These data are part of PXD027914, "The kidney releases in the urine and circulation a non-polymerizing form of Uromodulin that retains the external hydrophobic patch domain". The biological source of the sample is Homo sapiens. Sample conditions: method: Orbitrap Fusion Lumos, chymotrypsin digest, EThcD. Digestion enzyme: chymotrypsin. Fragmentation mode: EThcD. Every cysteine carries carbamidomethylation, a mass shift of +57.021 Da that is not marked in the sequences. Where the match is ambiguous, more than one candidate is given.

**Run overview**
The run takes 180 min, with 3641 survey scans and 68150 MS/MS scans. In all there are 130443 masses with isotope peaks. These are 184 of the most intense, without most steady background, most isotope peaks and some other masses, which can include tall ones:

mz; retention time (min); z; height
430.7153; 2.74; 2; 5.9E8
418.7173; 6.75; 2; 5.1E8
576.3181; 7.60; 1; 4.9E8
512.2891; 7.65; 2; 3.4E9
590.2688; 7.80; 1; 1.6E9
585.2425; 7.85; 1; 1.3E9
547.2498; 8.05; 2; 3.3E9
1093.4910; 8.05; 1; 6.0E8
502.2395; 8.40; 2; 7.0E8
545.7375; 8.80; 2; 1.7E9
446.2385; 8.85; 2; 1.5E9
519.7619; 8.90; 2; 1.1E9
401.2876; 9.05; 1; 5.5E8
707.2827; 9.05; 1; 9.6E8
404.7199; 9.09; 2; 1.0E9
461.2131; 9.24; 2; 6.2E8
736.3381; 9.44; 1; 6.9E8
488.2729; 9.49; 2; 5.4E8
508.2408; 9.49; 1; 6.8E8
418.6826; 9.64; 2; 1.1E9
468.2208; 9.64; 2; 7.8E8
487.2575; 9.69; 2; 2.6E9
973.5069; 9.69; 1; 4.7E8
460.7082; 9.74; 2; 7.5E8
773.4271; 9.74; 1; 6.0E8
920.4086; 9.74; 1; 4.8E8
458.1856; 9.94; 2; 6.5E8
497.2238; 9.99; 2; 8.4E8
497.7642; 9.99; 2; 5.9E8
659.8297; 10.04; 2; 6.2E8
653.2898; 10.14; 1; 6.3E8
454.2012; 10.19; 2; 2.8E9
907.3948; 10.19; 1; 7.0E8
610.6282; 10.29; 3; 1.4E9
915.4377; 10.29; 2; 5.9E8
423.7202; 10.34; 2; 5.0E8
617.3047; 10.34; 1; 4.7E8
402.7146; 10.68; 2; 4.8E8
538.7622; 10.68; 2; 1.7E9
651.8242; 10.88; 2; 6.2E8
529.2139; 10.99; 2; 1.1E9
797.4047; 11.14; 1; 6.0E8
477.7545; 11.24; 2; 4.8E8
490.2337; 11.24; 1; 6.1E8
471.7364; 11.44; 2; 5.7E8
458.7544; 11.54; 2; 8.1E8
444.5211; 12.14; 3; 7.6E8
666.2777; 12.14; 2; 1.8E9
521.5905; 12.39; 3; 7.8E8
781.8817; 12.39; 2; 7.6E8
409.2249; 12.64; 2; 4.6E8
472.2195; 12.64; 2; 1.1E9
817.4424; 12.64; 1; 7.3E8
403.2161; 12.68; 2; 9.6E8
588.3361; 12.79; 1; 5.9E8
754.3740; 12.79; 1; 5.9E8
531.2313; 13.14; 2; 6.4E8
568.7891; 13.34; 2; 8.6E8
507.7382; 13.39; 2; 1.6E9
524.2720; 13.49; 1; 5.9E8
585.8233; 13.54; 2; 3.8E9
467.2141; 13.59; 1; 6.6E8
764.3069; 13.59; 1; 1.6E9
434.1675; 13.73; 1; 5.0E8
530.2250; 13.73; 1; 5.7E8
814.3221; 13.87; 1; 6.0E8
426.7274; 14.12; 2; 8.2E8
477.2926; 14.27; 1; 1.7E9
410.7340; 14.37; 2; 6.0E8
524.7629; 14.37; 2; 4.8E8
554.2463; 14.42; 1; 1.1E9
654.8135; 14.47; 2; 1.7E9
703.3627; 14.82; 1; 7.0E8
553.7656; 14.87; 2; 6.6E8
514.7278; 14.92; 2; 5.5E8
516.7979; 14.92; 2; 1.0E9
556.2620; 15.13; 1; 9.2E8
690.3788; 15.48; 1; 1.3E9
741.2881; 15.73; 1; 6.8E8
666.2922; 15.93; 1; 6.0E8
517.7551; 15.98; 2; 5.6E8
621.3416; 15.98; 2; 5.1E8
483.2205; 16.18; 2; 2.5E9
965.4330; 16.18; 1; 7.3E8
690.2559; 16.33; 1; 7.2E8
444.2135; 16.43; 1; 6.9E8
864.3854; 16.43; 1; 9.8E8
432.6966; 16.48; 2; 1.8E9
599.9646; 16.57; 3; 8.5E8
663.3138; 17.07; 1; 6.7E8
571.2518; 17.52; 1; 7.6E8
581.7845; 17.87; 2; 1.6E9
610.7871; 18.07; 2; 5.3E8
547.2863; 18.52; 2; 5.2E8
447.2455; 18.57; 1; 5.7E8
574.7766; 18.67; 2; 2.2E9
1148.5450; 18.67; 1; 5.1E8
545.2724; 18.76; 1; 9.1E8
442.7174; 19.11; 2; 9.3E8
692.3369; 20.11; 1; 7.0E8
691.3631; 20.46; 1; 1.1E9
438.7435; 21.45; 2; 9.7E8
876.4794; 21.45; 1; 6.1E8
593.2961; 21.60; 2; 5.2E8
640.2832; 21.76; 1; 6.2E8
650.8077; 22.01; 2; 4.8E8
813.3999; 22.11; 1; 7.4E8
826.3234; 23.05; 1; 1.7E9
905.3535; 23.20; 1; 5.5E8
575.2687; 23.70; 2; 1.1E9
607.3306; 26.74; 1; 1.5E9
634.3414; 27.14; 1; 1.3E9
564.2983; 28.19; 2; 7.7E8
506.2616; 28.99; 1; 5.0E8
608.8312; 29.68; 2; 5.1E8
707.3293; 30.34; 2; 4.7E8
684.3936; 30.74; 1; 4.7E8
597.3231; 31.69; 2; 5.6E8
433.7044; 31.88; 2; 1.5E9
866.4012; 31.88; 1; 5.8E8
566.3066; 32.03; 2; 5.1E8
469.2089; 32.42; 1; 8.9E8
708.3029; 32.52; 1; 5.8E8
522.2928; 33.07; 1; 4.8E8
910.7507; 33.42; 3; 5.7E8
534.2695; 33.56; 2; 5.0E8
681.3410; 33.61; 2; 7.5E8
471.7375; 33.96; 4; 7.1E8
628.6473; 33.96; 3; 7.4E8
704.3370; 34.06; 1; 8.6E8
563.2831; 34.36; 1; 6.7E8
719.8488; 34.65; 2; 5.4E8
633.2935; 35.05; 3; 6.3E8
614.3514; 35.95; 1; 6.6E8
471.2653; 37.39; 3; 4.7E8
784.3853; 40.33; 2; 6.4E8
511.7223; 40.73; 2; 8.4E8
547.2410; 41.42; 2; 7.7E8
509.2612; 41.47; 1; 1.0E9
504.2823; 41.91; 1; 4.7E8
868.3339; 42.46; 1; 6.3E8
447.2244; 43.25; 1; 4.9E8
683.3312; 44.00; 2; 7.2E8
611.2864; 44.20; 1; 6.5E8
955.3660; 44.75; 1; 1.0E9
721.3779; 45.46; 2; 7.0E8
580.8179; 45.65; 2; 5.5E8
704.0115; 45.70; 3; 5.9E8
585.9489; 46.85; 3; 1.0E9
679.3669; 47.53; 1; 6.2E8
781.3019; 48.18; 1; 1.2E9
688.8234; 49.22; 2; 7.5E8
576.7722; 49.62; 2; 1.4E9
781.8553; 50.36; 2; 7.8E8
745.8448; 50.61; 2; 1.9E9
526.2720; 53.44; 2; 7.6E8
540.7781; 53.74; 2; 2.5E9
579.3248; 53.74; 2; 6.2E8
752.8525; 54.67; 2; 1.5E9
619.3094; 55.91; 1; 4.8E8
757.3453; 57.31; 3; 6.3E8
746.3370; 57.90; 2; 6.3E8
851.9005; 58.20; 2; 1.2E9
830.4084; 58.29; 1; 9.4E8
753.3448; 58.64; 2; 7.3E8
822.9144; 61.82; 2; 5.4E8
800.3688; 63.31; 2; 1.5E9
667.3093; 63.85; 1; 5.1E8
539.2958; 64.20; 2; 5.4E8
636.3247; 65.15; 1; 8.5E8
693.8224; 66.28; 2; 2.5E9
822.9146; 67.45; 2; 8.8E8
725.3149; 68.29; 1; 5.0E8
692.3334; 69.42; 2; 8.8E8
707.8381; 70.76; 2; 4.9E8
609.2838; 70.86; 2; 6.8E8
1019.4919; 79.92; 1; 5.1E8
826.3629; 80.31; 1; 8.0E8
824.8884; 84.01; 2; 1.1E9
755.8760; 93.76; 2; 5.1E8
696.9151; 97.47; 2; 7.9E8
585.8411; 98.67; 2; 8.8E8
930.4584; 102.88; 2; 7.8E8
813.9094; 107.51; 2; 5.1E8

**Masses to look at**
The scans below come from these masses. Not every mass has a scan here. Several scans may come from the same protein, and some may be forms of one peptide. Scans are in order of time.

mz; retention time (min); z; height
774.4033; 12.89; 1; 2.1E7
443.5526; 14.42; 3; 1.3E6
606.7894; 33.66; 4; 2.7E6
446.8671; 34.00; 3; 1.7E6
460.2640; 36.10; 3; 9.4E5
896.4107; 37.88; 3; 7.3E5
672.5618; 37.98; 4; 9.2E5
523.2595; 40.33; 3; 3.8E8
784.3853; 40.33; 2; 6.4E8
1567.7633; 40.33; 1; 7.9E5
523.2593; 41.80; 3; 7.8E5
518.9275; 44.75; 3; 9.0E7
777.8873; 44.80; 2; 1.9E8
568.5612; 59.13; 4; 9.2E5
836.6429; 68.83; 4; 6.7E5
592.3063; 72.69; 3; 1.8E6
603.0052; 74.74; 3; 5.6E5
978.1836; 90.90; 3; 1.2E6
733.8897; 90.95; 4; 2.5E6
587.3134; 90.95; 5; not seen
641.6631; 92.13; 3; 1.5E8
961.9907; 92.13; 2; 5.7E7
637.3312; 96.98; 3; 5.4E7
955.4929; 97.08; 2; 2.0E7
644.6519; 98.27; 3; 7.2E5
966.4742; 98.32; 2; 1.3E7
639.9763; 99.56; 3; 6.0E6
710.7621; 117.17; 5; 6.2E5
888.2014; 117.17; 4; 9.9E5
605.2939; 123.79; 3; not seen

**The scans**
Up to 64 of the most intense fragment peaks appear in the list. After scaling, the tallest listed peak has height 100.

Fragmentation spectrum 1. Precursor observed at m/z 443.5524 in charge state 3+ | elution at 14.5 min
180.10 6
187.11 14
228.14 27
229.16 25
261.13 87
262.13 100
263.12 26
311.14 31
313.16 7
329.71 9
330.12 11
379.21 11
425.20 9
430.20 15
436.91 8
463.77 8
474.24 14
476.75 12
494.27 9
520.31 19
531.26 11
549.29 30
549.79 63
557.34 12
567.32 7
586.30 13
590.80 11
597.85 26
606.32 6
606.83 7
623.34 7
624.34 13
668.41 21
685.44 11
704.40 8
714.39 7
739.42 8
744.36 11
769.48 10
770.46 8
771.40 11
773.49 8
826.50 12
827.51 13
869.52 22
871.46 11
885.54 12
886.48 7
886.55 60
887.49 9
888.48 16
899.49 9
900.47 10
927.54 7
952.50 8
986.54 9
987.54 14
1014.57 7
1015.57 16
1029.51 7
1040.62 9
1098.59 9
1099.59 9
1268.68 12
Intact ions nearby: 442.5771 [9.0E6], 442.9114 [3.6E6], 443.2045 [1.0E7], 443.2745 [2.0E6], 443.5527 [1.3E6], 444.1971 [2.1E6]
Annotated peaks: {"c4": 430.20, "c8(2+)": 476.75, "c5": 586.30, "c10(2+)": 590.80, "c6": 714.39, "z6": 744.36, "z7": 900.47, "c8": 952.50, "z8": 1029.51}
Possible peptides:
  GPEERKTHMPF, 90%

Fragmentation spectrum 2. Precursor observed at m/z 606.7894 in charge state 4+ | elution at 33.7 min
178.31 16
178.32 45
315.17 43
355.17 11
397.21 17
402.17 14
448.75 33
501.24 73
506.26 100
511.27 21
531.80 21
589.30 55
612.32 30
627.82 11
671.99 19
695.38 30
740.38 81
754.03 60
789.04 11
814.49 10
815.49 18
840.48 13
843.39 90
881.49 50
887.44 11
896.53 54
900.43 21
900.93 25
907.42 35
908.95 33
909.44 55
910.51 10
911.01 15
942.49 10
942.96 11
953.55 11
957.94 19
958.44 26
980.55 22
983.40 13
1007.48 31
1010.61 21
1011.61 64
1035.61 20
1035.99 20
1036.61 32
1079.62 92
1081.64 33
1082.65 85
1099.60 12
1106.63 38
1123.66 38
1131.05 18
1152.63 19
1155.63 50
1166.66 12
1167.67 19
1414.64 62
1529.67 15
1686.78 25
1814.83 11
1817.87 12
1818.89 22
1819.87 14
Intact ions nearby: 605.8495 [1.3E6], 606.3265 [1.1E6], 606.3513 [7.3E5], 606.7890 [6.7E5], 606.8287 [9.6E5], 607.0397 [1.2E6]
Annotated peaks: {"c3": 355.17, "c7(2+)": 448.75, "TQRD internal": 501.24, "c8(2+)": 506.26, "c4": 511.27, "c5": 612.32, "c10(2+)": 627.82, "c17(3+)": 671.99, "c6": 740.38, "c19(3+)": 754.03, "z14(2+)": 843.39, "z15(2+)": 907.42, "c16(2+)": 942.96, "z16(2+)": 957.94, "z16(2+) iso1": 958.44, "c17(2+)": 1007.48, "z17(2+)": 1035.99, "z12": 1414.64, "z13": 1529.67, "z14+H": 1686.78, "z15+H": 1814.83}
Possible peptides:
  HAERTQRDKDNFSPGQEVFY, 99%

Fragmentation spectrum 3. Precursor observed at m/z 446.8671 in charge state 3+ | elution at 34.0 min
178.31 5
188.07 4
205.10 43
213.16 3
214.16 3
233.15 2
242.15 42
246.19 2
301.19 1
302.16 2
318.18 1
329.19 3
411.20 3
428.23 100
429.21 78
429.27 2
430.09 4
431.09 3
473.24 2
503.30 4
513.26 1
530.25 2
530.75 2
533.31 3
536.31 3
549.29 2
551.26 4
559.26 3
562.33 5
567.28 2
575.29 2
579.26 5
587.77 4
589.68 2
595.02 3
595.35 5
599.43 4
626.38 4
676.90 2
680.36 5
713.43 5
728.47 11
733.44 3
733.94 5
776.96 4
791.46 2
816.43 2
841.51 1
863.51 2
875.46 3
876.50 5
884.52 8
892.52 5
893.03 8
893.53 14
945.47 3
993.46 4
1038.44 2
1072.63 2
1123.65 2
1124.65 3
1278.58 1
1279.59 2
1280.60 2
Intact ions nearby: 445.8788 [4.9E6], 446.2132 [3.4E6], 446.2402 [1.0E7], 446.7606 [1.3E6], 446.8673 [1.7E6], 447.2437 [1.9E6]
Annotated peaks: {"c2": 302.16, "c7(2+)": 473.24, "c4": 513.26, "c8(2+)": 530.75, "c9(2+)": 559.26, "b10(2+)": 579.26, "c10(2+)": 587.77, "c6": 816.43, "c7": 945.47, "z9": 1038.44}
Possible peptides:
  HFNPRFEDGGY, 90%

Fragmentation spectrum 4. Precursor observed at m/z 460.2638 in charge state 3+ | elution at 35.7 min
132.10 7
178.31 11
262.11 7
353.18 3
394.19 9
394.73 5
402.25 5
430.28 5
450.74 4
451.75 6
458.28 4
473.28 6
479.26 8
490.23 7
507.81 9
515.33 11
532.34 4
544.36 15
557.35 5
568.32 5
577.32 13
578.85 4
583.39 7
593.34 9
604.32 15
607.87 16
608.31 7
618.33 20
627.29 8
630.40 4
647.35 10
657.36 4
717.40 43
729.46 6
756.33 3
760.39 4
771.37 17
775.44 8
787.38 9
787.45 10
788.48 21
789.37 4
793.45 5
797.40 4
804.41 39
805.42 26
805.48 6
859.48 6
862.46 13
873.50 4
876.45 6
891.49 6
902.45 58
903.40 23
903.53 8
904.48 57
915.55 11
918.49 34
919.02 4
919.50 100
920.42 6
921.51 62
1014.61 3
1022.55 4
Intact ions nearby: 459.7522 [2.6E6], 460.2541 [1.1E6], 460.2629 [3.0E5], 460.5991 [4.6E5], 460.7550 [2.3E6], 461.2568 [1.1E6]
Annotated peaks: {"c8(2+)": 458.28, "c9(2+)": 507.81, "c10(2+)": 557.35, "z10(2+)": 568.32, "c5": 583.39, "z5": 593.34, "c11(2+)": 607.87, "c7": 787.45, "z7": 797.40, "c8": 915.55, "c9": 1014.61, "z9": 1022.55}
Possible peptides:
  NLLKPM(+15.99)GKVVTY, 90%

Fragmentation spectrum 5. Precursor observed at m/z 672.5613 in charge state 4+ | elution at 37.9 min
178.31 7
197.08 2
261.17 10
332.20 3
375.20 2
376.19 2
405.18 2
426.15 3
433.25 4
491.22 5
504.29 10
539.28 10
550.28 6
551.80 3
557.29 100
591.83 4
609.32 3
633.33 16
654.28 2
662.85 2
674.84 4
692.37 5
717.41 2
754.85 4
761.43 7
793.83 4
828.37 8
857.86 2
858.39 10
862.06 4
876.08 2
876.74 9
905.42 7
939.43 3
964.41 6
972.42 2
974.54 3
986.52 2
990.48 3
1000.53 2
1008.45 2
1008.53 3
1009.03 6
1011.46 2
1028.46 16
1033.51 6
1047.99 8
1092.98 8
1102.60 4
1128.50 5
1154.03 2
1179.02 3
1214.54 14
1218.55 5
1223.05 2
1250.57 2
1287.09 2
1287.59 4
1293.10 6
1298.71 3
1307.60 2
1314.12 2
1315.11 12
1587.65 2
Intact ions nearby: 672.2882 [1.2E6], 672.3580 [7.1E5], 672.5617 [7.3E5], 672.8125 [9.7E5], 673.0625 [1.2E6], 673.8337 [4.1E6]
Annotated peaks: {"c2": 261.17, "c3": 332.20, "M(+15.99)KV internal": 375.20, "c4": 433.25, "z12(3+)": 491.22, "c5": 504.29, "c10(2+)": 551.80, "c11(2+)": 609.32, "c6": 633.33, "c12(2+)": 674.84, "c13(2+)": 754.85, "c7": 761.43, "z13(2+)": 793.83, "c14(2+)": 828.37, "z14(2+)": 857.86, "c22(3+)": 858.39, "z22(3+)": 862.06, "z8": 905.42, "z16(2+)": 964.41, "y16(2+)": 972.42, "c9": 974.54, "c17(2+)": 990.48, "z17(2+)": 1028.46, "z9": 1033.51, "c18(2+)": 1047.99, "z18(2+)": 1092.98, "c10": 1102.60, "z19(2+)": 1128.50, "c20(2+)": 1154.03, "z20(2+)": 1179.02, "z21(2+)": 1214.54, "c21(2+)": 1218.55, "c22(2+)": 1287.09, "c22(2+) iso1": 1287.59, "z13+H": 1587.65}
Possible peptides:
  SRATAEKVNQDMCM(+15.99)KVPDDPEHL, 95%

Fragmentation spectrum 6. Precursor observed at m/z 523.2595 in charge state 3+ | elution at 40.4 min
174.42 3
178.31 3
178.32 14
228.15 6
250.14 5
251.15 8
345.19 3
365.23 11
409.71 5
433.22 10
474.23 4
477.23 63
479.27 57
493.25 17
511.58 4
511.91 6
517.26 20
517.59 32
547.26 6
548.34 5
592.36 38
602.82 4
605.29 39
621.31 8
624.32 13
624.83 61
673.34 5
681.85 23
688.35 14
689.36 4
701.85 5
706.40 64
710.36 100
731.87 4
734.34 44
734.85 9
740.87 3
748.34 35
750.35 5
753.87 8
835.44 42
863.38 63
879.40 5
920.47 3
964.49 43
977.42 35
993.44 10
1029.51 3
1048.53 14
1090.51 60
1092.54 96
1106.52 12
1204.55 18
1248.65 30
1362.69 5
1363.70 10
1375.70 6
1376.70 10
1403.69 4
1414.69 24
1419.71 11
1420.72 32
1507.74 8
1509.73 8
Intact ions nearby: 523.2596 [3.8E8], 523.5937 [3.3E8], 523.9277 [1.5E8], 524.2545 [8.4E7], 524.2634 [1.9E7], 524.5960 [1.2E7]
Annotated peaks: {"b2": 251.15, "b6(2+)": 345.19, "c3": 365.23, "b7(2+)": 409.71, "b8(2+)": 474.23, "z4": 477.23, "c4": 479.27, "y4": 493.25, "parent-H2O(3+)": 517.26, "parent-NH3(3+)": 517.59, "c5": 592.36, "z5": 605.29, "y5": 621.31, "c10(2+)": 624.83, "b11(2+)": 673.34, "c11(2+)": 681.85, "b12(2+)": 701.85, "c6": 706.40, "c12(2+)": 710.36, "z6": 734.34, "y6": 750.35, "c7": 835.44, "z7": 863.38, "y7": 879.40, "c8": 964.49, "z8": 977.42, "y8": 993.44, "z9": 1090.51, "c9": 1092.54, "y9": 1106.52, "z10": 1204.55, "c10": 1248.65, "c11": 1362.69, "z12": 1414.69, "c12": 1419.71}
Possible peptides:
  HLPNLNEEQRNGF, 99%

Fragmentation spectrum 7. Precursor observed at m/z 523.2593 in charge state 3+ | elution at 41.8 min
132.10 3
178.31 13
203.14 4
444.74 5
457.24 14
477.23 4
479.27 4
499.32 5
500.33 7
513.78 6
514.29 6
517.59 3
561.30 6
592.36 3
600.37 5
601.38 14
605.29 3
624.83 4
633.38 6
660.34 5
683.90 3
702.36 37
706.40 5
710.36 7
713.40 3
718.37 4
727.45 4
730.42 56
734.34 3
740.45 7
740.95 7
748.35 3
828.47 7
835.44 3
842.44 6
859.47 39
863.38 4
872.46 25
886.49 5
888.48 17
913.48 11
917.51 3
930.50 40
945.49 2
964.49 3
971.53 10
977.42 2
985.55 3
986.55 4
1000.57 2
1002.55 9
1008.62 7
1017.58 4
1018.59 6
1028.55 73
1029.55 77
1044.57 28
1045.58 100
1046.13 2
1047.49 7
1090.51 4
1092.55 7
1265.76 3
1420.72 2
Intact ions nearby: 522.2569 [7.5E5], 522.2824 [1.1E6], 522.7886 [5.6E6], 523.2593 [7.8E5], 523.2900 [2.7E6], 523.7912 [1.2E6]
Same precursor as scan 6. Shared peaks include that scan's c10(2+), c12(2+), z4, z5, z6, z7, z8 and z9.
Annotated peaks: {"z4": 477.23, "c4": 479.27, "parent-NH3(3+)": 517.59, "c5": 592.36, "z5": 605.29, "c10(2+)": 624.83, "c6": 706.40, "c12(2+)": 710.36, "z6": 734.34, "c7": 835.44, "z7": 863.38, "c8": 964.49, "z8": 977.42, "z9": 1090.51, "c9": 1092.55}
Possible peptides:
  HLPNLNEEQRNGF, 90%

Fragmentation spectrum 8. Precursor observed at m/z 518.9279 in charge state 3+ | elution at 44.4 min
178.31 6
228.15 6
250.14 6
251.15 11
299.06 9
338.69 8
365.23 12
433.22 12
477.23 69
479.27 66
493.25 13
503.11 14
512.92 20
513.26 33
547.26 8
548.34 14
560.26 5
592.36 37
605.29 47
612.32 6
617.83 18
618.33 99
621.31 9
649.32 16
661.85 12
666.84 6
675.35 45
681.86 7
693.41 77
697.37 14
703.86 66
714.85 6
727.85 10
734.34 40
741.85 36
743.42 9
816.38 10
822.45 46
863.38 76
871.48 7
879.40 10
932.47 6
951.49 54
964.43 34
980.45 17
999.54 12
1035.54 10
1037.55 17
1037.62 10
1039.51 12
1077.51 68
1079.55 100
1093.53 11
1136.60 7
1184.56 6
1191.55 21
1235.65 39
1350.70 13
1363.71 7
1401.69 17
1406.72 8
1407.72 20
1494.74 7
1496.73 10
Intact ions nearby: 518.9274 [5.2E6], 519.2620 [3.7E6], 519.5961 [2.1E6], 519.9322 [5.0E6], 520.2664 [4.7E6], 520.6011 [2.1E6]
Annotated peaks: {"b2": 251.15, "b6(2+)": 338.69, "c3": 365.23, "z4": 477.23, "c4": 479.27, "y4": 493.25, "parent-H2O(3+)": 512.92, "parent-NH3(3+)": 513.26, "y9(2+)": 547.26, "c5": 592.36, "z5": 605.29, "c10(2+)": 618.33, "y5": 621.31, "b11(2+)": 666.84, "c11(2+)": 675.35, "c6": 693.41, "c12(2+)": 703.86, "z6": 734.34, "c7": 822.45, "z7": 863.38, "y7": 879.40, "c8": 951.49, "z8": 964.43, "y8": 980.45, "z9": 1077.51, "c9": 1079.55, "y9": 1093.53, "z10": 1191.55, "c10": 1235.65, "z12": 1401.69, "c12": 1406.72}
Possible peptides:
  HLPNLTEEQRNGF, 99%

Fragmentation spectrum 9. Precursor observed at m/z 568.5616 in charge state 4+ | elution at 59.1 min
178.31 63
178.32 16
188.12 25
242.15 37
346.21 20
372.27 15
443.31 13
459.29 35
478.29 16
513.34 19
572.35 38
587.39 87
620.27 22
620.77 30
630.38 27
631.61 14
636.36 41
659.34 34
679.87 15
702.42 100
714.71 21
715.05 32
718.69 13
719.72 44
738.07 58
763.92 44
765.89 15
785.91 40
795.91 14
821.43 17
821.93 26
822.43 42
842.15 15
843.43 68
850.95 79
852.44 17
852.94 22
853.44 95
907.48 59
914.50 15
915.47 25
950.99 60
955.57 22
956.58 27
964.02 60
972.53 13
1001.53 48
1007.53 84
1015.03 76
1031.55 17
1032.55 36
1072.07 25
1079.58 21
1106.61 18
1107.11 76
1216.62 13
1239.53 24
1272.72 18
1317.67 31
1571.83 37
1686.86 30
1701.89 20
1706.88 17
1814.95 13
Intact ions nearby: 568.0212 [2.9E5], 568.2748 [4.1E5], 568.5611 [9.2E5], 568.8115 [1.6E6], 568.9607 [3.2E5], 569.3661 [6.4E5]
Annotated peaks: {"b2": 242.15, "c3": 346.21, "z3": 372.27, "z4": 443.31, "c4": 459.29, "z9(2+)": 478.29, "z5": 572.35, "c5": 587.39, "z6+H": 630.38, "z12(2+)": 636.36, "c12(2+)": 659.34, "z13(2+)": 679.87, "c6": 702.42, "z20(3+)": 714.71, "z20(3+) iso1": 715.05, "c20(3+)": 719.72, "c14(2+)": 765.89, "z15(2+)": 785.91, "c15(2+)": 822.43, "z16(2+)": 843.43, "c16(2+)": 850.95, "z17(2+)": 907.48, "c8": 914.50, "c18(2+)": 950.99, "z9": 955.57, "z9+H": 956.58, "z18(2+)": 964.02, "c9": 1001.53, "z19(2+)": 1007.53, "c19(2+)": 1015.03, "c11": 1216.62, "z12+H": 1272.72, "c12": 1317.67, "z15+H": 1571.83, "z16+H": 1686.86, "z17+H": 1814.95}
Possible peptides:
  IQSLKDDPSQSTNVLGEAKKL, 99%

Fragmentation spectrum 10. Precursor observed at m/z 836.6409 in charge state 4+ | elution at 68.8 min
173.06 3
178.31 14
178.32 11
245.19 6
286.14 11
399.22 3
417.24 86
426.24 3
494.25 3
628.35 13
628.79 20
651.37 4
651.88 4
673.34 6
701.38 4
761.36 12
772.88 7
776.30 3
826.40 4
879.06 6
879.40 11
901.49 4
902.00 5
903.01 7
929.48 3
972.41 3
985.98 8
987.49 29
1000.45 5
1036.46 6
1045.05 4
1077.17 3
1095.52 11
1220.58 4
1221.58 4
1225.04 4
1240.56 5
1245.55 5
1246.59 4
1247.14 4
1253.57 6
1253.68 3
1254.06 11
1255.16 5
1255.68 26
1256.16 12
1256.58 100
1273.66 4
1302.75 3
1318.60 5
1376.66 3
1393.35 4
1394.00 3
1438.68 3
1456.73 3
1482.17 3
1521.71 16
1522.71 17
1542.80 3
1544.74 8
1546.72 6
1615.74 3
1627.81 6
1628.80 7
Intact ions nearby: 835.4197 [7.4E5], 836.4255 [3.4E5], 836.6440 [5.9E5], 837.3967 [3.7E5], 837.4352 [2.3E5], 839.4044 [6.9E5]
Annotated peaks: {"c13(2+)": 701.38, "c8": 901.49, "c17(2+)": 929.48, "z16(2+)": 972.41, "b18-NH3(2+)": 985.98, "z17(2+)": 1036.46, "c28(3+)": 1077.17, "c21(2+)": 1220.58, "c12": 1273.66, "c27(2+)": 1546.72}
Possible peptides:
  GPIPEFSRATAEKVNQDM(+15.99)CM(+15.99)KVPDDPEHL, 90%

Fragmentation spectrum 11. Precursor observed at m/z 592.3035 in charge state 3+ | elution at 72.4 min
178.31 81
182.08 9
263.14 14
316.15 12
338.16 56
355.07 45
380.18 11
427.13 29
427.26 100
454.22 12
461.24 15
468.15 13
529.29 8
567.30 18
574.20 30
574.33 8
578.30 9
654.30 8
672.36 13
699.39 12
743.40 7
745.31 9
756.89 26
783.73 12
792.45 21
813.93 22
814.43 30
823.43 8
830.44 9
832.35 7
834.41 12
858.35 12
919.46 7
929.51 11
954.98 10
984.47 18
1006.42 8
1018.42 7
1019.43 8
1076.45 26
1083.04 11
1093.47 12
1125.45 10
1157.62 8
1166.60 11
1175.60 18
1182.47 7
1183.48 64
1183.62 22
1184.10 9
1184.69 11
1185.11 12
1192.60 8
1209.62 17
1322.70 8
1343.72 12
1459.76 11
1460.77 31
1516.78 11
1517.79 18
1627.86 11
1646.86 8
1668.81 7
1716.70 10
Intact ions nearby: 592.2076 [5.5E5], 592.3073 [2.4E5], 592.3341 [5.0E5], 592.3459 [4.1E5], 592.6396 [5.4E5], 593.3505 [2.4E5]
Annotated peaks: {"y2": 263.14, "c3-H": 316.15, "c4": 454.22, "c5": 567.30, "c12(2+)": 672.36, "b13(2+)": 756.89, "c7": 792.45, "c14(2+)": 813.93, "c14(2+) iso1": 814.43, "c8": 929.51, "z8": 984.47, "c10": 1157.62, "z10": 1209.62, "z11": 1322.70, "c12": 1343.72, "z12": 1459.76, "z12+H": 1460.77, "z13": 1516.78, "z13+H": 1517.79}
Possible peptides:
  NQGHIKPHIDSVWPF, 99%

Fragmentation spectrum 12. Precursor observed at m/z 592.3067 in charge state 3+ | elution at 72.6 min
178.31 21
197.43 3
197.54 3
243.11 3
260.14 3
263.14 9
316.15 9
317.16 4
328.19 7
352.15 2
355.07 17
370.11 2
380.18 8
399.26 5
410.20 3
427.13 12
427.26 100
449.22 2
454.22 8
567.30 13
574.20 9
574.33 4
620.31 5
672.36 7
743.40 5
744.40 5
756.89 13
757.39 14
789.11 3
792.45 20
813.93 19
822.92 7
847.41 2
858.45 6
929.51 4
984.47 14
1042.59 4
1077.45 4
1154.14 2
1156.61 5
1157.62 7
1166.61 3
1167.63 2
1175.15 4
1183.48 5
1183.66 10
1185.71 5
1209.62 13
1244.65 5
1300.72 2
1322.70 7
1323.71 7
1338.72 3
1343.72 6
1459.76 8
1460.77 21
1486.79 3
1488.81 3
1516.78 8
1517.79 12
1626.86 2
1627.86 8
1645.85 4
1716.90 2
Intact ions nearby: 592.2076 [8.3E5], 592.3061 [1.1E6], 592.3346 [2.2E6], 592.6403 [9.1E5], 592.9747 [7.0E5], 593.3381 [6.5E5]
Same precursor as scan 11 and at about the same time. The peaks in common include scan 11's c12(2+), c14(2+), y2, z8, z10, z11, z12 and z13.
Annotated peaks: {"b2": 243.11, "c2": 260.14, "y2": 263.14, "c3-H": 316.15, "c3": 317.16, "y3": 449.22, "c4": 454.22, "c5": 567.30, "z5+H": 620.31, "c12(2+)": 672.36, "b13(2+)": 756.89, "b13(2+) iso1": 757.39, "c7": 792.45, "c14(2+)": 813.93, "z14(2+)": 822.92, "z7": 847.41, "c8": 929.51, "z8": 984.47, "c9": 1042.59, "c10-H": 1156.61, "c10": 1157.62, "z10": 1209.62, "c11": 1244.65, "z11": 1322.70, "z11+H": 1323.71, "y11": 1338.72, "c12": 1343.72, "z12": 1459.76, "z12+H": 1460.77, "z13": 1516.78, "z13+H": 1517.79, "c14": 1626.86, "z14+H": 1645.85}
Possible peptides:
  NQGHIKPHIDSVWPF, 99%

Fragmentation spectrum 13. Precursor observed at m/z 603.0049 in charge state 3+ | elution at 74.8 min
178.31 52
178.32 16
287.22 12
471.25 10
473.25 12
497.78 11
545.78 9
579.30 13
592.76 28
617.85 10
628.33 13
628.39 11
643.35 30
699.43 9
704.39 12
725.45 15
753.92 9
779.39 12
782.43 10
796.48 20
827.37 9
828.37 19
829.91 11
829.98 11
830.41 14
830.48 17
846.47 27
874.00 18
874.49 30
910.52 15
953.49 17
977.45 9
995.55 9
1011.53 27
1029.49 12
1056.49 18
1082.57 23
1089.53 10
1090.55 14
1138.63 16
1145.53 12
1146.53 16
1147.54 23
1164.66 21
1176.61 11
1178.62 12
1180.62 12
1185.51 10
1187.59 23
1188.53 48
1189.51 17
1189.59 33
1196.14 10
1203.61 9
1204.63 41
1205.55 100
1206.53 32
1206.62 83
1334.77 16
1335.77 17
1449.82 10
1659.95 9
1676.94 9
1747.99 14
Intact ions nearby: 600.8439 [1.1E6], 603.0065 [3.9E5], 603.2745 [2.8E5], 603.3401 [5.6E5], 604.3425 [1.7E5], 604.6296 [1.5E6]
Annotated peaks: {"c2": 287.22, "b12(2+)": 617.85, "c6": 628.39, "c7": 699.43, "c16(2+)": 829.98, "c16(2+) iso1": 830.48, "c9": 910.52, "z9": 995.55, "c11": 1138.63, "y11-H2O": 1178.62, "z11": 1180.62}
Possible peptides:
  RLQVGGANPEVLPGPRF, 90%

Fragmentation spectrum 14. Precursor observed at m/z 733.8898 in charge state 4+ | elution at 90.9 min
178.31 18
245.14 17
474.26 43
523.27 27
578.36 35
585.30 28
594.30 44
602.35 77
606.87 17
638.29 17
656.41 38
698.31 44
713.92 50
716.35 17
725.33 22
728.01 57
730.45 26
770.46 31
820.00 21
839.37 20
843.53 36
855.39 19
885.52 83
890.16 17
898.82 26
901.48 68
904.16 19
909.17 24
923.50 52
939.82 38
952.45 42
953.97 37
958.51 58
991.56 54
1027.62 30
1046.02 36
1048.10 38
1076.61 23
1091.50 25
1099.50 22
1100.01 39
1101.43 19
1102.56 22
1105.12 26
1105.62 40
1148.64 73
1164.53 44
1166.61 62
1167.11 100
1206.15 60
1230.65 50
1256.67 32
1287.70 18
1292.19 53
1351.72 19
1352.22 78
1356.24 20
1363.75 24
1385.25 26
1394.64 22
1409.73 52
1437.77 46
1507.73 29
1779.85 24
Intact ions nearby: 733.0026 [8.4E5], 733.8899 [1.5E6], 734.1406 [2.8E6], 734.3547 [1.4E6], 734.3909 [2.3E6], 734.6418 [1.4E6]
Annotated peaks: {"c4": 474.26, "z5": 523.27, "c10(2+)": 578.36, "c5": 602.35, "c11(2+)": 606.87, "z6": 638.29, "c12(2+)": 656.41, "c13(2+)": 713.92, "z7": 725.33, "c6": 730.45, "c14(2+)": 770.46, "c15(2+)": 820.00, "z9": 839.37, "c7": 843.53, "y9": 855.39, "c16(2+)": 885.52, "b26(3+)": 898.82, "z26(3+)": 901.48, "c27(3+)": 923.50, "z27(3+)": 939.82, "z10": 952.45, "z19(2+)": 953.97, "c18(2+)": 991.56, "c9": 1027.62, "z21(2+)": 1046.02, "c19(2+)": 1048.10, "c20(2+)": 1076.61, "z22(2+)": 1102.56, "c21(2+)": 1105.12, "c21(2+) iso1": 1105.62, "c22(2+)": 1148.64, "z12": 1164.53, "z23(2+)": 1166.61, "z23(2+) iso1": 1167.11, "c23(2+)": 1206.15, "z24(2+)": 1230.65, "c24(2+)": 1256.67, "c25(2+)": 1292.19, "z26(2+)": 1351.72, "c26(2+)": 1356.24, "z14": 1394.64, "z15": 1507.73, "z18+H": 1779.85}
Possible peptides:
  VDEIKKISPKGVDIVMDPLGGSDTAKGY, 99%

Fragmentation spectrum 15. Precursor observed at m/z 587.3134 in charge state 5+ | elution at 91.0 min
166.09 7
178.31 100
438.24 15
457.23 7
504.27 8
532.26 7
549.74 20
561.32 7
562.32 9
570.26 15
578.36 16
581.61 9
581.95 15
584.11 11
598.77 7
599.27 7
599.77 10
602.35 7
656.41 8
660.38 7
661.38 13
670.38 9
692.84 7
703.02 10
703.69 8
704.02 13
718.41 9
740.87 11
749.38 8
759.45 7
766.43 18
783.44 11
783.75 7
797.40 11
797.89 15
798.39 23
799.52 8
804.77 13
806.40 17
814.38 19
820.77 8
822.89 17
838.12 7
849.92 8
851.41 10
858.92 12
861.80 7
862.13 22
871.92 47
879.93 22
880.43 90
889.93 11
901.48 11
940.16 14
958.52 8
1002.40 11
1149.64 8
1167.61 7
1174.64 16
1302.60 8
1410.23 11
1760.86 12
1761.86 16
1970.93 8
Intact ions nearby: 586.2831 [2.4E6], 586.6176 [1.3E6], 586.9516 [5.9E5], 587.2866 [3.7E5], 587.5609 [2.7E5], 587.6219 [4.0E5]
Same neutral mass as scan 14, in a different charge state and at about the same time. Shared peaks include scan 14's c5, c10(2+), c12(2+) and z26(3+).
Annotated peaks: {"y4": 438.24, "b4": 457.23, "c10(2+)": 578.36, "c5": 602.35, "c12(2+)": 656.41, "y21(3+)": 703.02, "z24(3+)": 820.77, "c24(3+)": 838.12, "c25(3+)": 861.80, "c25(3+) iso1": 862.13, "z18(2+)": 889.93, "z26(3+)": 901.48}
Possible peptides:
  VDEIKKISPKGVDIVMDPLGGSDTAKGY, 90%

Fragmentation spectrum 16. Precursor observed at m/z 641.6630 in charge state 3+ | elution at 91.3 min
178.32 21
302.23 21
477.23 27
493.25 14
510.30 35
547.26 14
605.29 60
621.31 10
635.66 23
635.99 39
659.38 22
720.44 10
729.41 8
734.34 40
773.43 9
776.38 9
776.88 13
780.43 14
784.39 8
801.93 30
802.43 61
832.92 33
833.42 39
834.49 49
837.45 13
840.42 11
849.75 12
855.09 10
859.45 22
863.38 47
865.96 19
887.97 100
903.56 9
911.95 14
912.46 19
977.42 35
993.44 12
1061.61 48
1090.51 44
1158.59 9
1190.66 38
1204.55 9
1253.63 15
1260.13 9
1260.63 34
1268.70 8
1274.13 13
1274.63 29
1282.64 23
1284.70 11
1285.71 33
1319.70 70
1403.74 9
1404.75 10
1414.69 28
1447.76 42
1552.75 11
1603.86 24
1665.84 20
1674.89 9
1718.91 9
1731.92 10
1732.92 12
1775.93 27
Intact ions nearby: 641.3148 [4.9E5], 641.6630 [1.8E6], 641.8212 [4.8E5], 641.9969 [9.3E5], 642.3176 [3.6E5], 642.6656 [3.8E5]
Compared with scan 6, this peptide measures about 355.21 Da heavier. Recurring here: that scan's z4, z5, z6, z7, z8, z9, z10 and z12. Moved by the same mass: that scan's c3 to 720.44 (c6 here), c4 to 834.49 (c7 here), c6 to 1061.61 (c9 here), c7 to 1190.66 (c10 here), c8 to 1319.70 (c11 here).
Annotated peaks: {"z4": 477.23, "y4": 493.25, "c4": 510.30, "z5": 605.29, "y5": 621.31, "parent-H2O(3+)": 635.66, "parent-NH3(3+)": 635.99, "c6": 720.44, "z6": 734.34, "z13(2+)": 776.38, "z13(2+) iso1": 776.88, "y13(2+)": 784.39, "c13(2+)": 802.43, "z14(2+)": 832.92, "z14(2+) iso1": 833.42, "c7": 834.49, "c14(2+)": 859.45, "z7": 863.38, "c15(2+)": 887.97, "z8": 977.42, "y8": 993.44, "c9": 1061.61, "z9": 1090.51, "c10": 1190.66, "z10": 1204.55, "c11": 1319.70, "z12": 1414.69, "c12": 1447.76, "z13+H": 1552.75, "c13": 1603.86, "z14+H": 1665.84, "y15-H2O": 1775.93}
Possible peptides:
  EILHLPNLNEEQRNGF, 99%

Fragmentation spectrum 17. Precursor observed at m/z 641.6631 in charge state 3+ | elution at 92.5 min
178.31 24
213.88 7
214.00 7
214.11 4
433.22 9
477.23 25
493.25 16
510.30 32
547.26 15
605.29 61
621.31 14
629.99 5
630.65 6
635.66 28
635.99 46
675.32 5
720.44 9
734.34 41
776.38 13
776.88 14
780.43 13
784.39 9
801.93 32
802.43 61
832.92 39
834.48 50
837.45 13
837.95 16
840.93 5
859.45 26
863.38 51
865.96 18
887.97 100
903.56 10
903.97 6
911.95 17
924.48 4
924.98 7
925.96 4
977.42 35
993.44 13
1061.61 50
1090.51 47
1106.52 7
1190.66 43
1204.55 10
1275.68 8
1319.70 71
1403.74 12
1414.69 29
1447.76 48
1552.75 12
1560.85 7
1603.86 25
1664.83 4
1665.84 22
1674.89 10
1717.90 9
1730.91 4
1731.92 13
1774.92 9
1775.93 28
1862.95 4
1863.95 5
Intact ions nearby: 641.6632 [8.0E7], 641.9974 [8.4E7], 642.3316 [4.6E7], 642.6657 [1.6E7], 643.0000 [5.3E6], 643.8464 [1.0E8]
Same precursor as scan 16. The peaks in common include that scan's z6, z7, z8, z9, z10, z12, z13(2+) and z14(2+).
Annotated peaks: {"z4": 477.23, "y4": 493.25, "c4": 510.30, "z5": 605.29, "y5": 621.31, "parent-H2O(3+)": 635.66, "parent-NH3(3+)": 635.99, "c6": 720.44, "z6": 734.34, "z13(2+)": 776.38, "z13(2+) iso1": 776.88, "y13(2+)": 784.39, "c13(2+)": 802.43, "z14(2+)": 832.92, "c7": 834.48, "y14(2+)": 840.93, "c14(2+)": 859.45, "z7": 863.38, "c15(2+)": 887.97, "z8": 977.42, "y8": 993.44, "c9": 1061.61, "z9": 1090.51, "y9": 1106.52, "c10": 1190.66, "z10": 1204.55, "c11": 1319.70, "z12": 1414.69, "c12": 1447.76, "z13+H": 1552.75, "c13": 1603.86, "z14": 1664.83, "z14+H": 1665.84, "c14": 1717.90, "c15": 1774.92, "y15-H2O": 1775.93}
Possible peptides:
  EILHLPNLNEEQRNGF, 99%

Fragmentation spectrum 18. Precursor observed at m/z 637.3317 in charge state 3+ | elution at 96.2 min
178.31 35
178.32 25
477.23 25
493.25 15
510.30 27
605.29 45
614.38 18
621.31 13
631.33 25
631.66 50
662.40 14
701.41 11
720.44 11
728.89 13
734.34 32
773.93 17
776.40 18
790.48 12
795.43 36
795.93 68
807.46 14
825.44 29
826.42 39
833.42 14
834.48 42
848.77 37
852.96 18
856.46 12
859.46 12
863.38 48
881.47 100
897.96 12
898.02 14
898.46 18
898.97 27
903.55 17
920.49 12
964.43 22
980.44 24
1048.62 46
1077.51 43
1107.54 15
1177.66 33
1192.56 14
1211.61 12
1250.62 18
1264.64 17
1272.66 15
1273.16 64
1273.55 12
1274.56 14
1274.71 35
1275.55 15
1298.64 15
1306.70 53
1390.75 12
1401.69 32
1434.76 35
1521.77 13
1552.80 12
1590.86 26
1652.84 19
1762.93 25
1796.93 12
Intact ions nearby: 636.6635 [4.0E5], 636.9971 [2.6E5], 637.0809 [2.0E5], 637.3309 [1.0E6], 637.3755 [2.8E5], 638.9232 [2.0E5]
Relative to scan 8, the neutral mass is about 355.21 Da heavier. Shared peaks include that scan's y8, z4, z5, z6, z7, z8, z9 and z12. Shifted by that mass: scan 8's c3 to 720.44 (c6 here), c4 to 834.48 (c7 here), c6 to 1048.62 (c9 here), c7 to 1177.66 (c10 here), c8 to 1306.70 (c11 here).
Annotated peaks: {"z4": 477.23, "y4": 493.25, "c4": 510.30, "z5": 605.29, "y5": 621.31, "parent-H2O(3+)": 631.33, "parent-NH3(3+)": 631.66, "c6": 720.44, "z6": 734.34, "c13(2+)": 795.93, "z14(2+)": 826.42, "c7": 834.48, "c14(2+)": 852.96, "z7": 863.38, "c15(2+)": 881.47, "z8": 964.43, "y8": 980.44, "c9": 1048.62, "z9": 1077.51, "c10": 1177.66, "z10+H": 1192.56, "c11": 1306.70, "z12": 1401.69, "c12": 1434.76, "c13": 1590.86, "z14+H": 1652.84, "y15-H2O": 1762.93}
Possible peptides:
  EILHLPNLTEEQRNGF, 99%

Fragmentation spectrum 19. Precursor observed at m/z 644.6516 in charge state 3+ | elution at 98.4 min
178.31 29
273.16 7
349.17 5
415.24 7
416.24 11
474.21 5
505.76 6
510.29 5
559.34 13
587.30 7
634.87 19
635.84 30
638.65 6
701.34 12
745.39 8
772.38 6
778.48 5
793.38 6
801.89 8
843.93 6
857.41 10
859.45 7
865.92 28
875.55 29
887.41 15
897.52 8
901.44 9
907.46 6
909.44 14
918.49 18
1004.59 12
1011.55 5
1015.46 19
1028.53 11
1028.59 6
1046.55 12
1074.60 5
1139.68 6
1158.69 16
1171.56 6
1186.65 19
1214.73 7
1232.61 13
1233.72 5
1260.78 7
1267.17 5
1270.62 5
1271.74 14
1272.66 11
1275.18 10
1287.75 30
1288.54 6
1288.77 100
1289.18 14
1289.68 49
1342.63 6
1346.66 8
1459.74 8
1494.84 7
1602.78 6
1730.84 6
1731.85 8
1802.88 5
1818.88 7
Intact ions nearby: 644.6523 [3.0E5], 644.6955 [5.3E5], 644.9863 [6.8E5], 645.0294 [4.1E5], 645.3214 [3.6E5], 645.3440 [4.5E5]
Annotated peaks: {"c4": 474.21, "c5": 587.30, "parent-H2O(3+)": 638.65, "c6": 701.34, "c7": 772.38, "b14(2+)": 793.38, "c14(2+)": 801.89, "y15(2+)": 843.93, "b15(2+)": 857.41, "c15(2+)": 865.92, "c8": 887.41, "z16(2+)": 901.44, "z8": 918.49, "c9": 1015.46, "z9": 1046.55, "c10": 1171.56, "z11": 1232.61, "c12": 1342.63, "z12": 1346.66, "z13": 1459.74, "c14": 1602.78, "c15": 1730.84, "c15 iso1": 1731.85, "z16+H": 1802.88}
Possible peptides:
  NMPNLNADQRNGFIQSL, 99%

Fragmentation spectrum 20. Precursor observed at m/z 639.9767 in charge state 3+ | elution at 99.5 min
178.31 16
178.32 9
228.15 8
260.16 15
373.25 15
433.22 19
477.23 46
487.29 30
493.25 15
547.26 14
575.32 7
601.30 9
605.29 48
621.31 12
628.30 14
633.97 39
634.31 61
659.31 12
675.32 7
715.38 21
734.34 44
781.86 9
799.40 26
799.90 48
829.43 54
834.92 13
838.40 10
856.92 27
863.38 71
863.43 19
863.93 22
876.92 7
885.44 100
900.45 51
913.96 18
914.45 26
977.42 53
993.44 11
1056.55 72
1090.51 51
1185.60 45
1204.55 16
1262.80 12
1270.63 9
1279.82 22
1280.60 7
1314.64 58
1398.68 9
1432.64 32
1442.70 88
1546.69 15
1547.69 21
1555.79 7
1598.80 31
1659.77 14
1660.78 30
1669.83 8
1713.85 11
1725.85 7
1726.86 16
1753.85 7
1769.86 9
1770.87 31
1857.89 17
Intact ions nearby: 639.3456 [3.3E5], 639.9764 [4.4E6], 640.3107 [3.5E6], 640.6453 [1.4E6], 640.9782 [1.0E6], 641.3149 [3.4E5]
Annotated peaks: {"c2": 260.16, "c3": 373.25, "z4": 477.23, "c4": 487.29, "y4": 493.25, "b5": 601.30, "z5": 605.29, "y5": 621.31, "parent-H2O(3+)": 633.97, "parent-NH3(3+)": 634.31, "y11(2+)": 659.31, "c6": 715.38, "z6": 734.34, "y13(2+)": 781.86, "c13(2+)": 799.90, "c7": 829.43, "y14(2+)": 838.40, "c14(2+)": 856.92, "z7": 863.38, "b15(2+)": 876.92, "c15(2+)": 885.44, "z8": 977.42, "y8": 993.44, "c9": 1056.55, "z9": 1090.51, "c10": 1185.60, "z10": 1204.55, "c11": 1314.64, "z12": 1432.64, "c12": 1442.70, "z13": 1546.69, "z13+H": 1547.69, "c13": 1598.80, "z14": 1659.77, "z14+H": 1660.78, "c15": 1769.86, "y15-H2O": 1770.87}
Possible peptides:
  EILNMPNLNEEQRNGF, 99%

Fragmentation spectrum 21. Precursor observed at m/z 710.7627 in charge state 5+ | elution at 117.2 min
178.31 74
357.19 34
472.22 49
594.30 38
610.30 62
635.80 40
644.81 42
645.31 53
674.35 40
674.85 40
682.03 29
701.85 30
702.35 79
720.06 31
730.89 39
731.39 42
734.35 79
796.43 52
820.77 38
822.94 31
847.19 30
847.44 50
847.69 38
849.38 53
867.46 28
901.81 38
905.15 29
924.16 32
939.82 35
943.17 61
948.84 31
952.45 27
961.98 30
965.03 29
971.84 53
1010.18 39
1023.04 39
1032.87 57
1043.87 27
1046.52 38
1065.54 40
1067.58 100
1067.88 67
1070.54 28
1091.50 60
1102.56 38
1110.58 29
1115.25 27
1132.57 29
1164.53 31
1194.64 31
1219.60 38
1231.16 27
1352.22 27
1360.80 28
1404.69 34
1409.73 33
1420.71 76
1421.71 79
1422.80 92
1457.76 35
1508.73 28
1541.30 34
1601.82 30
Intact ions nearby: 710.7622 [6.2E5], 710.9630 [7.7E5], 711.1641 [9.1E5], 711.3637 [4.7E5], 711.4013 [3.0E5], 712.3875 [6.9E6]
Compared with scan 15, this peptide measures about 617.25 Da heavier. The peaks in common include that scan's z24(3+). Moved by the same mass, divided by the ion's charge: scan 15's c5 to 1219.60 (c10 here), c12(2+) to 965.03 (c17(2+) here), c24(3+) to 1043.87 (c29(3+) here).
Annotated peaks: {"c3": 357.19, "c4": 472.22, "c10(2+)": 610.30, "c11(2+)": 674.35, "c11(2+) iso1": 674.85, "c18(3+)": 682.03, "c12(2+)": 730.89, "c12(2+) iso1": 731.39, "c6": 734.35, "c21(3+)": 796.43, "z24(3+)": 820.77, "c14(2+)": 822.94, "c7": 849.38, "z27(3+)": 939.82, "z10": 952.45, "y19(2+)": 961.98, "c17(2+)": 965.03, "c27(3+)": 971.84, "c28(3+)": 1010.18, "c29(3+)": 1043.87, "z30(3+)": 1065.54, "c9": 1091.50, "z22(2+)": 1102.56, "y22(2+)": 1110.58, "z12": 1164.53, "c10": 1219.60, "y28-H2O(2+)": 1457.76, "z15+H": 1508.73}
Possible peptides:
  HTTDYVDEIKKISPKGVDIVMDPLGGSDTAKGY, 99%

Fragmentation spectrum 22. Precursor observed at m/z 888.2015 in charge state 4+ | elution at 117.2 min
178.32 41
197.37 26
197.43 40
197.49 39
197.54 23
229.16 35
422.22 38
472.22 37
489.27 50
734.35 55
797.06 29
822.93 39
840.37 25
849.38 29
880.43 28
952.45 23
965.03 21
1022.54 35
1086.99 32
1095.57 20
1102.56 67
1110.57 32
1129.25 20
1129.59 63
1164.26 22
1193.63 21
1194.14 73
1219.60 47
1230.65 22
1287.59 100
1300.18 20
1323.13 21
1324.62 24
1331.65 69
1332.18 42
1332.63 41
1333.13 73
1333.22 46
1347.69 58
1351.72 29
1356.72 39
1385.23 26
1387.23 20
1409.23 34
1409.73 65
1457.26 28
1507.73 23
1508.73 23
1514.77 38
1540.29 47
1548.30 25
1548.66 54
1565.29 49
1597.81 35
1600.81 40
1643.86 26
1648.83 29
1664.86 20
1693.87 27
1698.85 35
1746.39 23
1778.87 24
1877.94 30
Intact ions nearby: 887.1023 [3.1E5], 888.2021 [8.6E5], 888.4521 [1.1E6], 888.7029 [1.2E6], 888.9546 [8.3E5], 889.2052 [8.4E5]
The same neutral mass as scan 21, at another charge and at about the same time. Recurring here: scan 21's c6, c7, c10, c14(2+), c17(2+), y22(2+), z10 and z22(2+).
Annotated peaks: {"z4": 422.22, "c4": 472.22, "c6": 734.35, "c14(2+)": 822.93, "z9+H": 840.37, "c7": 849.38, "z10": 952.45, "c17(2+)": 965.03, "c18(2+)": 1022.54, "z22(2+)": 1102.56, "y22(2+)": 1110.57, "c32(3+)": 1129.25, "c32(3+) iso1": 1129.59, "c21(2+)": 1194.14, "c10": 1219.60, "z24(2+)": 1230.65, "c23(2+)": 1300.18, "c11": 1347.69, "z26(2+)": 1351.72, "c24(2+)": 1356.72, "c25(2+)": 1385.23, "z27(2+)": 1409.23, "z27(2+) iso1": 1409.73, "c27(2+)": 1457.26, "z15": 1507.73, "z15+H": 1508.73, "c28(2+)": 1514.77, "z29(2+)": 1540.29, "y29(2+)": 1548.30, "c29(2+)": 1565.29, "z30(2+)": 1597.81, "c30(2+)": 1600.81, "c14-H": 1643.86, "c31(2+)": 1664.86, "z32(2+)": 1698.85}
Possible peptides:
  HTTDYVDEIKKISPKGVDIVMDPLGGSDTAKGY, 99%

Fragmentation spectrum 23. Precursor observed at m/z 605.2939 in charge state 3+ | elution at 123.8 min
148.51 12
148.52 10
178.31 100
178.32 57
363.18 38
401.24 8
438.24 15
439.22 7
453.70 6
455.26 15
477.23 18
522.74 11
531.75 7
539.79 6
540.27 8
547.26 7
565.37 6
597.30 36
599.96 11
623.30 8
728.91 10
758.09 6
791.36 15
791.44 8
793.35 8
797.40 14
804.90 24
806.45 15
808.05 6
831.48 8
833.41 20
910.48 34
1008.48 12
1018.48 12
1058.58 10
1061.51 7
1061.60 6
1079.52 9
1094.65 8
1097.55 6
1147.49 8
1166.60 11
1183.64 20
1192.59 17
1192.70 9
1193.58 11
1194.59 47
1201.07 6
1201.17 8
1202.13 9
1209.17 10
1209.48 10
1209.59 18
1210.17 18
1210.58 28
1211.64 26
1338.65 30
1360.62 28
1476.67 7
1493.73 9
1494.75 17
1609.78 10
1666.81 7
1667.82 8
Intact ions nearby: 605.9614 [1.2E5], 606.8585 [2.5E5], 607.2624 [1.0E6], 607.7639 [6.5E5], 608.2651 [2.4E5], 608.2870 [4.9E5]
Annotated peaks: {"b4": 438.24, "c4": 455.26, "z4": 477.23, "y11(2+)": 623.30, "z7": 791.36, "c7": 797.40, "c14(2+)": 804.90, "c15(2+)": 833.41, "c8": 910.48, "z9": 1018.48, "b10-NH3": 1061.51, "c11": 1210.58, "c12": 1338.65, "z12": 1360.62, "c13-H": 1493.73, "c13": 1494.75}
Possible peptides:
  (-17.03)-QVLNMPNLNADQRNGF, 99%

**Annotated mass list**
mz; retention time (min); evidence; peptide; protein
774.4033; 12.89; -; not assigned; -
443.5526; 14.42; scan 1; GPEERKTHMPF; LGALS9
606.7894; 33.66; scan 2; HAERTQRDKDNFSPGQEVFY; CR1 (or a close relative)
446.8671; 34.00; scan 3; HFNPRFEDGGY; LGALS9 (or a close relative)
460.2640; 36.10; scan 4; NLLKPM(+15.99)GKVVTY; VAT1
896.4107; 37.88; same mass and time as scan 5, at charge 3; SRATAEKVNQDMCM(+15.99)KVPDDPEHL; CRYL1
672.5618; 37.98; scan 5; SRATAEKVNQDMCM(+15.99)KVPDDPEHL; CRYL1
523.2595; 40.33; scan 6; HLPNLNEEQRNGF; spa of Staphylococcus aureus, a contaminant
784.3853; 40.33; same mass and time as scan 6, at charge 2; HLPNLNEEQRNGF; spa of Staphylococcus aureus, a contaminant
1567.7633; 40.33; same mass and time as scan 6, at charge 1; HLPNLNEEQRNGF; spa of Staphylococcus aureus, a contaminant
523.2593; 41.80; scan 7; HLPNLNEEQRNGF; spa of Staphylococcus aureus, a contaminant
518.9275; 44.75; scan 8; HLPNLTEEQRNGF; spa of Staphylococcus aureus, a contaminant
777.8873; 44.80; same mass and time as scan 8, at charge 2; HLPNLTEEQRNGF; spa of Staphylococcus aureus, a contaminant
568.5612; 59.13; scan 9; IQSLKDDPSQSTNVLGEAKKL; spa of Staphylococcus aureus, a contaminant
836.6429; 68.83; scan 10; GPIPEFSRATAEKVNQDM(+15.99)CM(+15.99)KVPDDPEHL; CRYL1
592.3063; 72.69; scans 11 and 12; NQGHIKPHIDSVWPF; VAT1
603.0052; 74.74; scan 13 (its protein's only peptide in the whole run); RLQVGGANPEVLPGPRF; PKD1 (rests on one peptide)
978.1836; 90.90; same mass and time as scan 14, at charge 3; VDEIKKISPKGVDIVMDPLGGSDTAKGY; VAT1
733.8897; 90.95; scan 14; VDEIKKISPKGVDIVMDPLGGSDTAKGY; VAT1
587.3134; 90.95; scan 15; VDEIKKISPKGVDIVMDPLGGSDTAKGY; VAT1
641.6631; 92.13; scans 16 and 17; EILHLPNLNEEQRNGF; spa of Staphylococcus aureus, a contaminant
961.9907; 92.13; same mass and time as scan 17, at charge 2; EILHLPNLNEEQRNGF; spa of Staphylococcus aureus, a contaminant
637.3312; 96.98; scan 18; EILHLPNLTEEQRNGF; spa of Staphylococcus aureus, a contaminant
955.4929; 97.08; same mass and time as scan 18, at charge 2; EILHLPNLTEEQRNGF; spa of Staphylococcus aureus, a contaminant
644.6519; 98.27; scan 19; NMPNLNADQRNGFIQSL; spa of Staphylococcus aureus, a contaminant
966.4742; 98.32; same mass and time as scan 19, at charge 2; NMPNLNADQRNGFIQSL; spa of Staphylococcus aureus, a contaminant
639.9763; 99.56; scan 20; EILNMPNLNEEQRNGF; spa of Staphylococcus aureus, a contaminant
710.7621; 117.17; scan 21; HTTDYVDEIKKISPKGVDIVMDPLGGSDTAKGY; VAT1
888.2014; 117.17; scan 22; HTTDYVDEIKKISPKGVDIVMDPLGGSDTAKGY; VAT1
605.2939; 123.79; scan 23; (-17.03)-QVLNMPNLNADQRNGF; spa of Staphylococcus aureus, a contaminant

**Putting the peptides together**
- Scans 1 and 3: 2 peptides of Galectin-9 (LGALS9, O00182). These scans cover residues 61-71 and 83-93 of its 355 residues. 1 of the peptides could also come from a close relative.
- Scans 4, 11, 12, 14, 15, 21 and 22: 4 peptides of Synaptic vesicle membrane protein VAT-1 homolog (VAT1, Q99536). These scans cover residues 241-285 and 350-364 of its 393 residues.
- Scans 5 and 10: 2 peptides of Lambda-crystallin homolog (CRYL1, Q9Y2S2). These scans cover residues 267-295 of its 319 residues.
- Scans 6, 7, 8, 9, 16, 17, 18, 19, 20 and 23: 8 peptides of Immunoglobulin G-binding protein A (spa, P38507, Staphylococcus aureus), a common contaminant. These scans cover residues 49-68, 110-146, 226-241 and 284-299 of its 508 residues.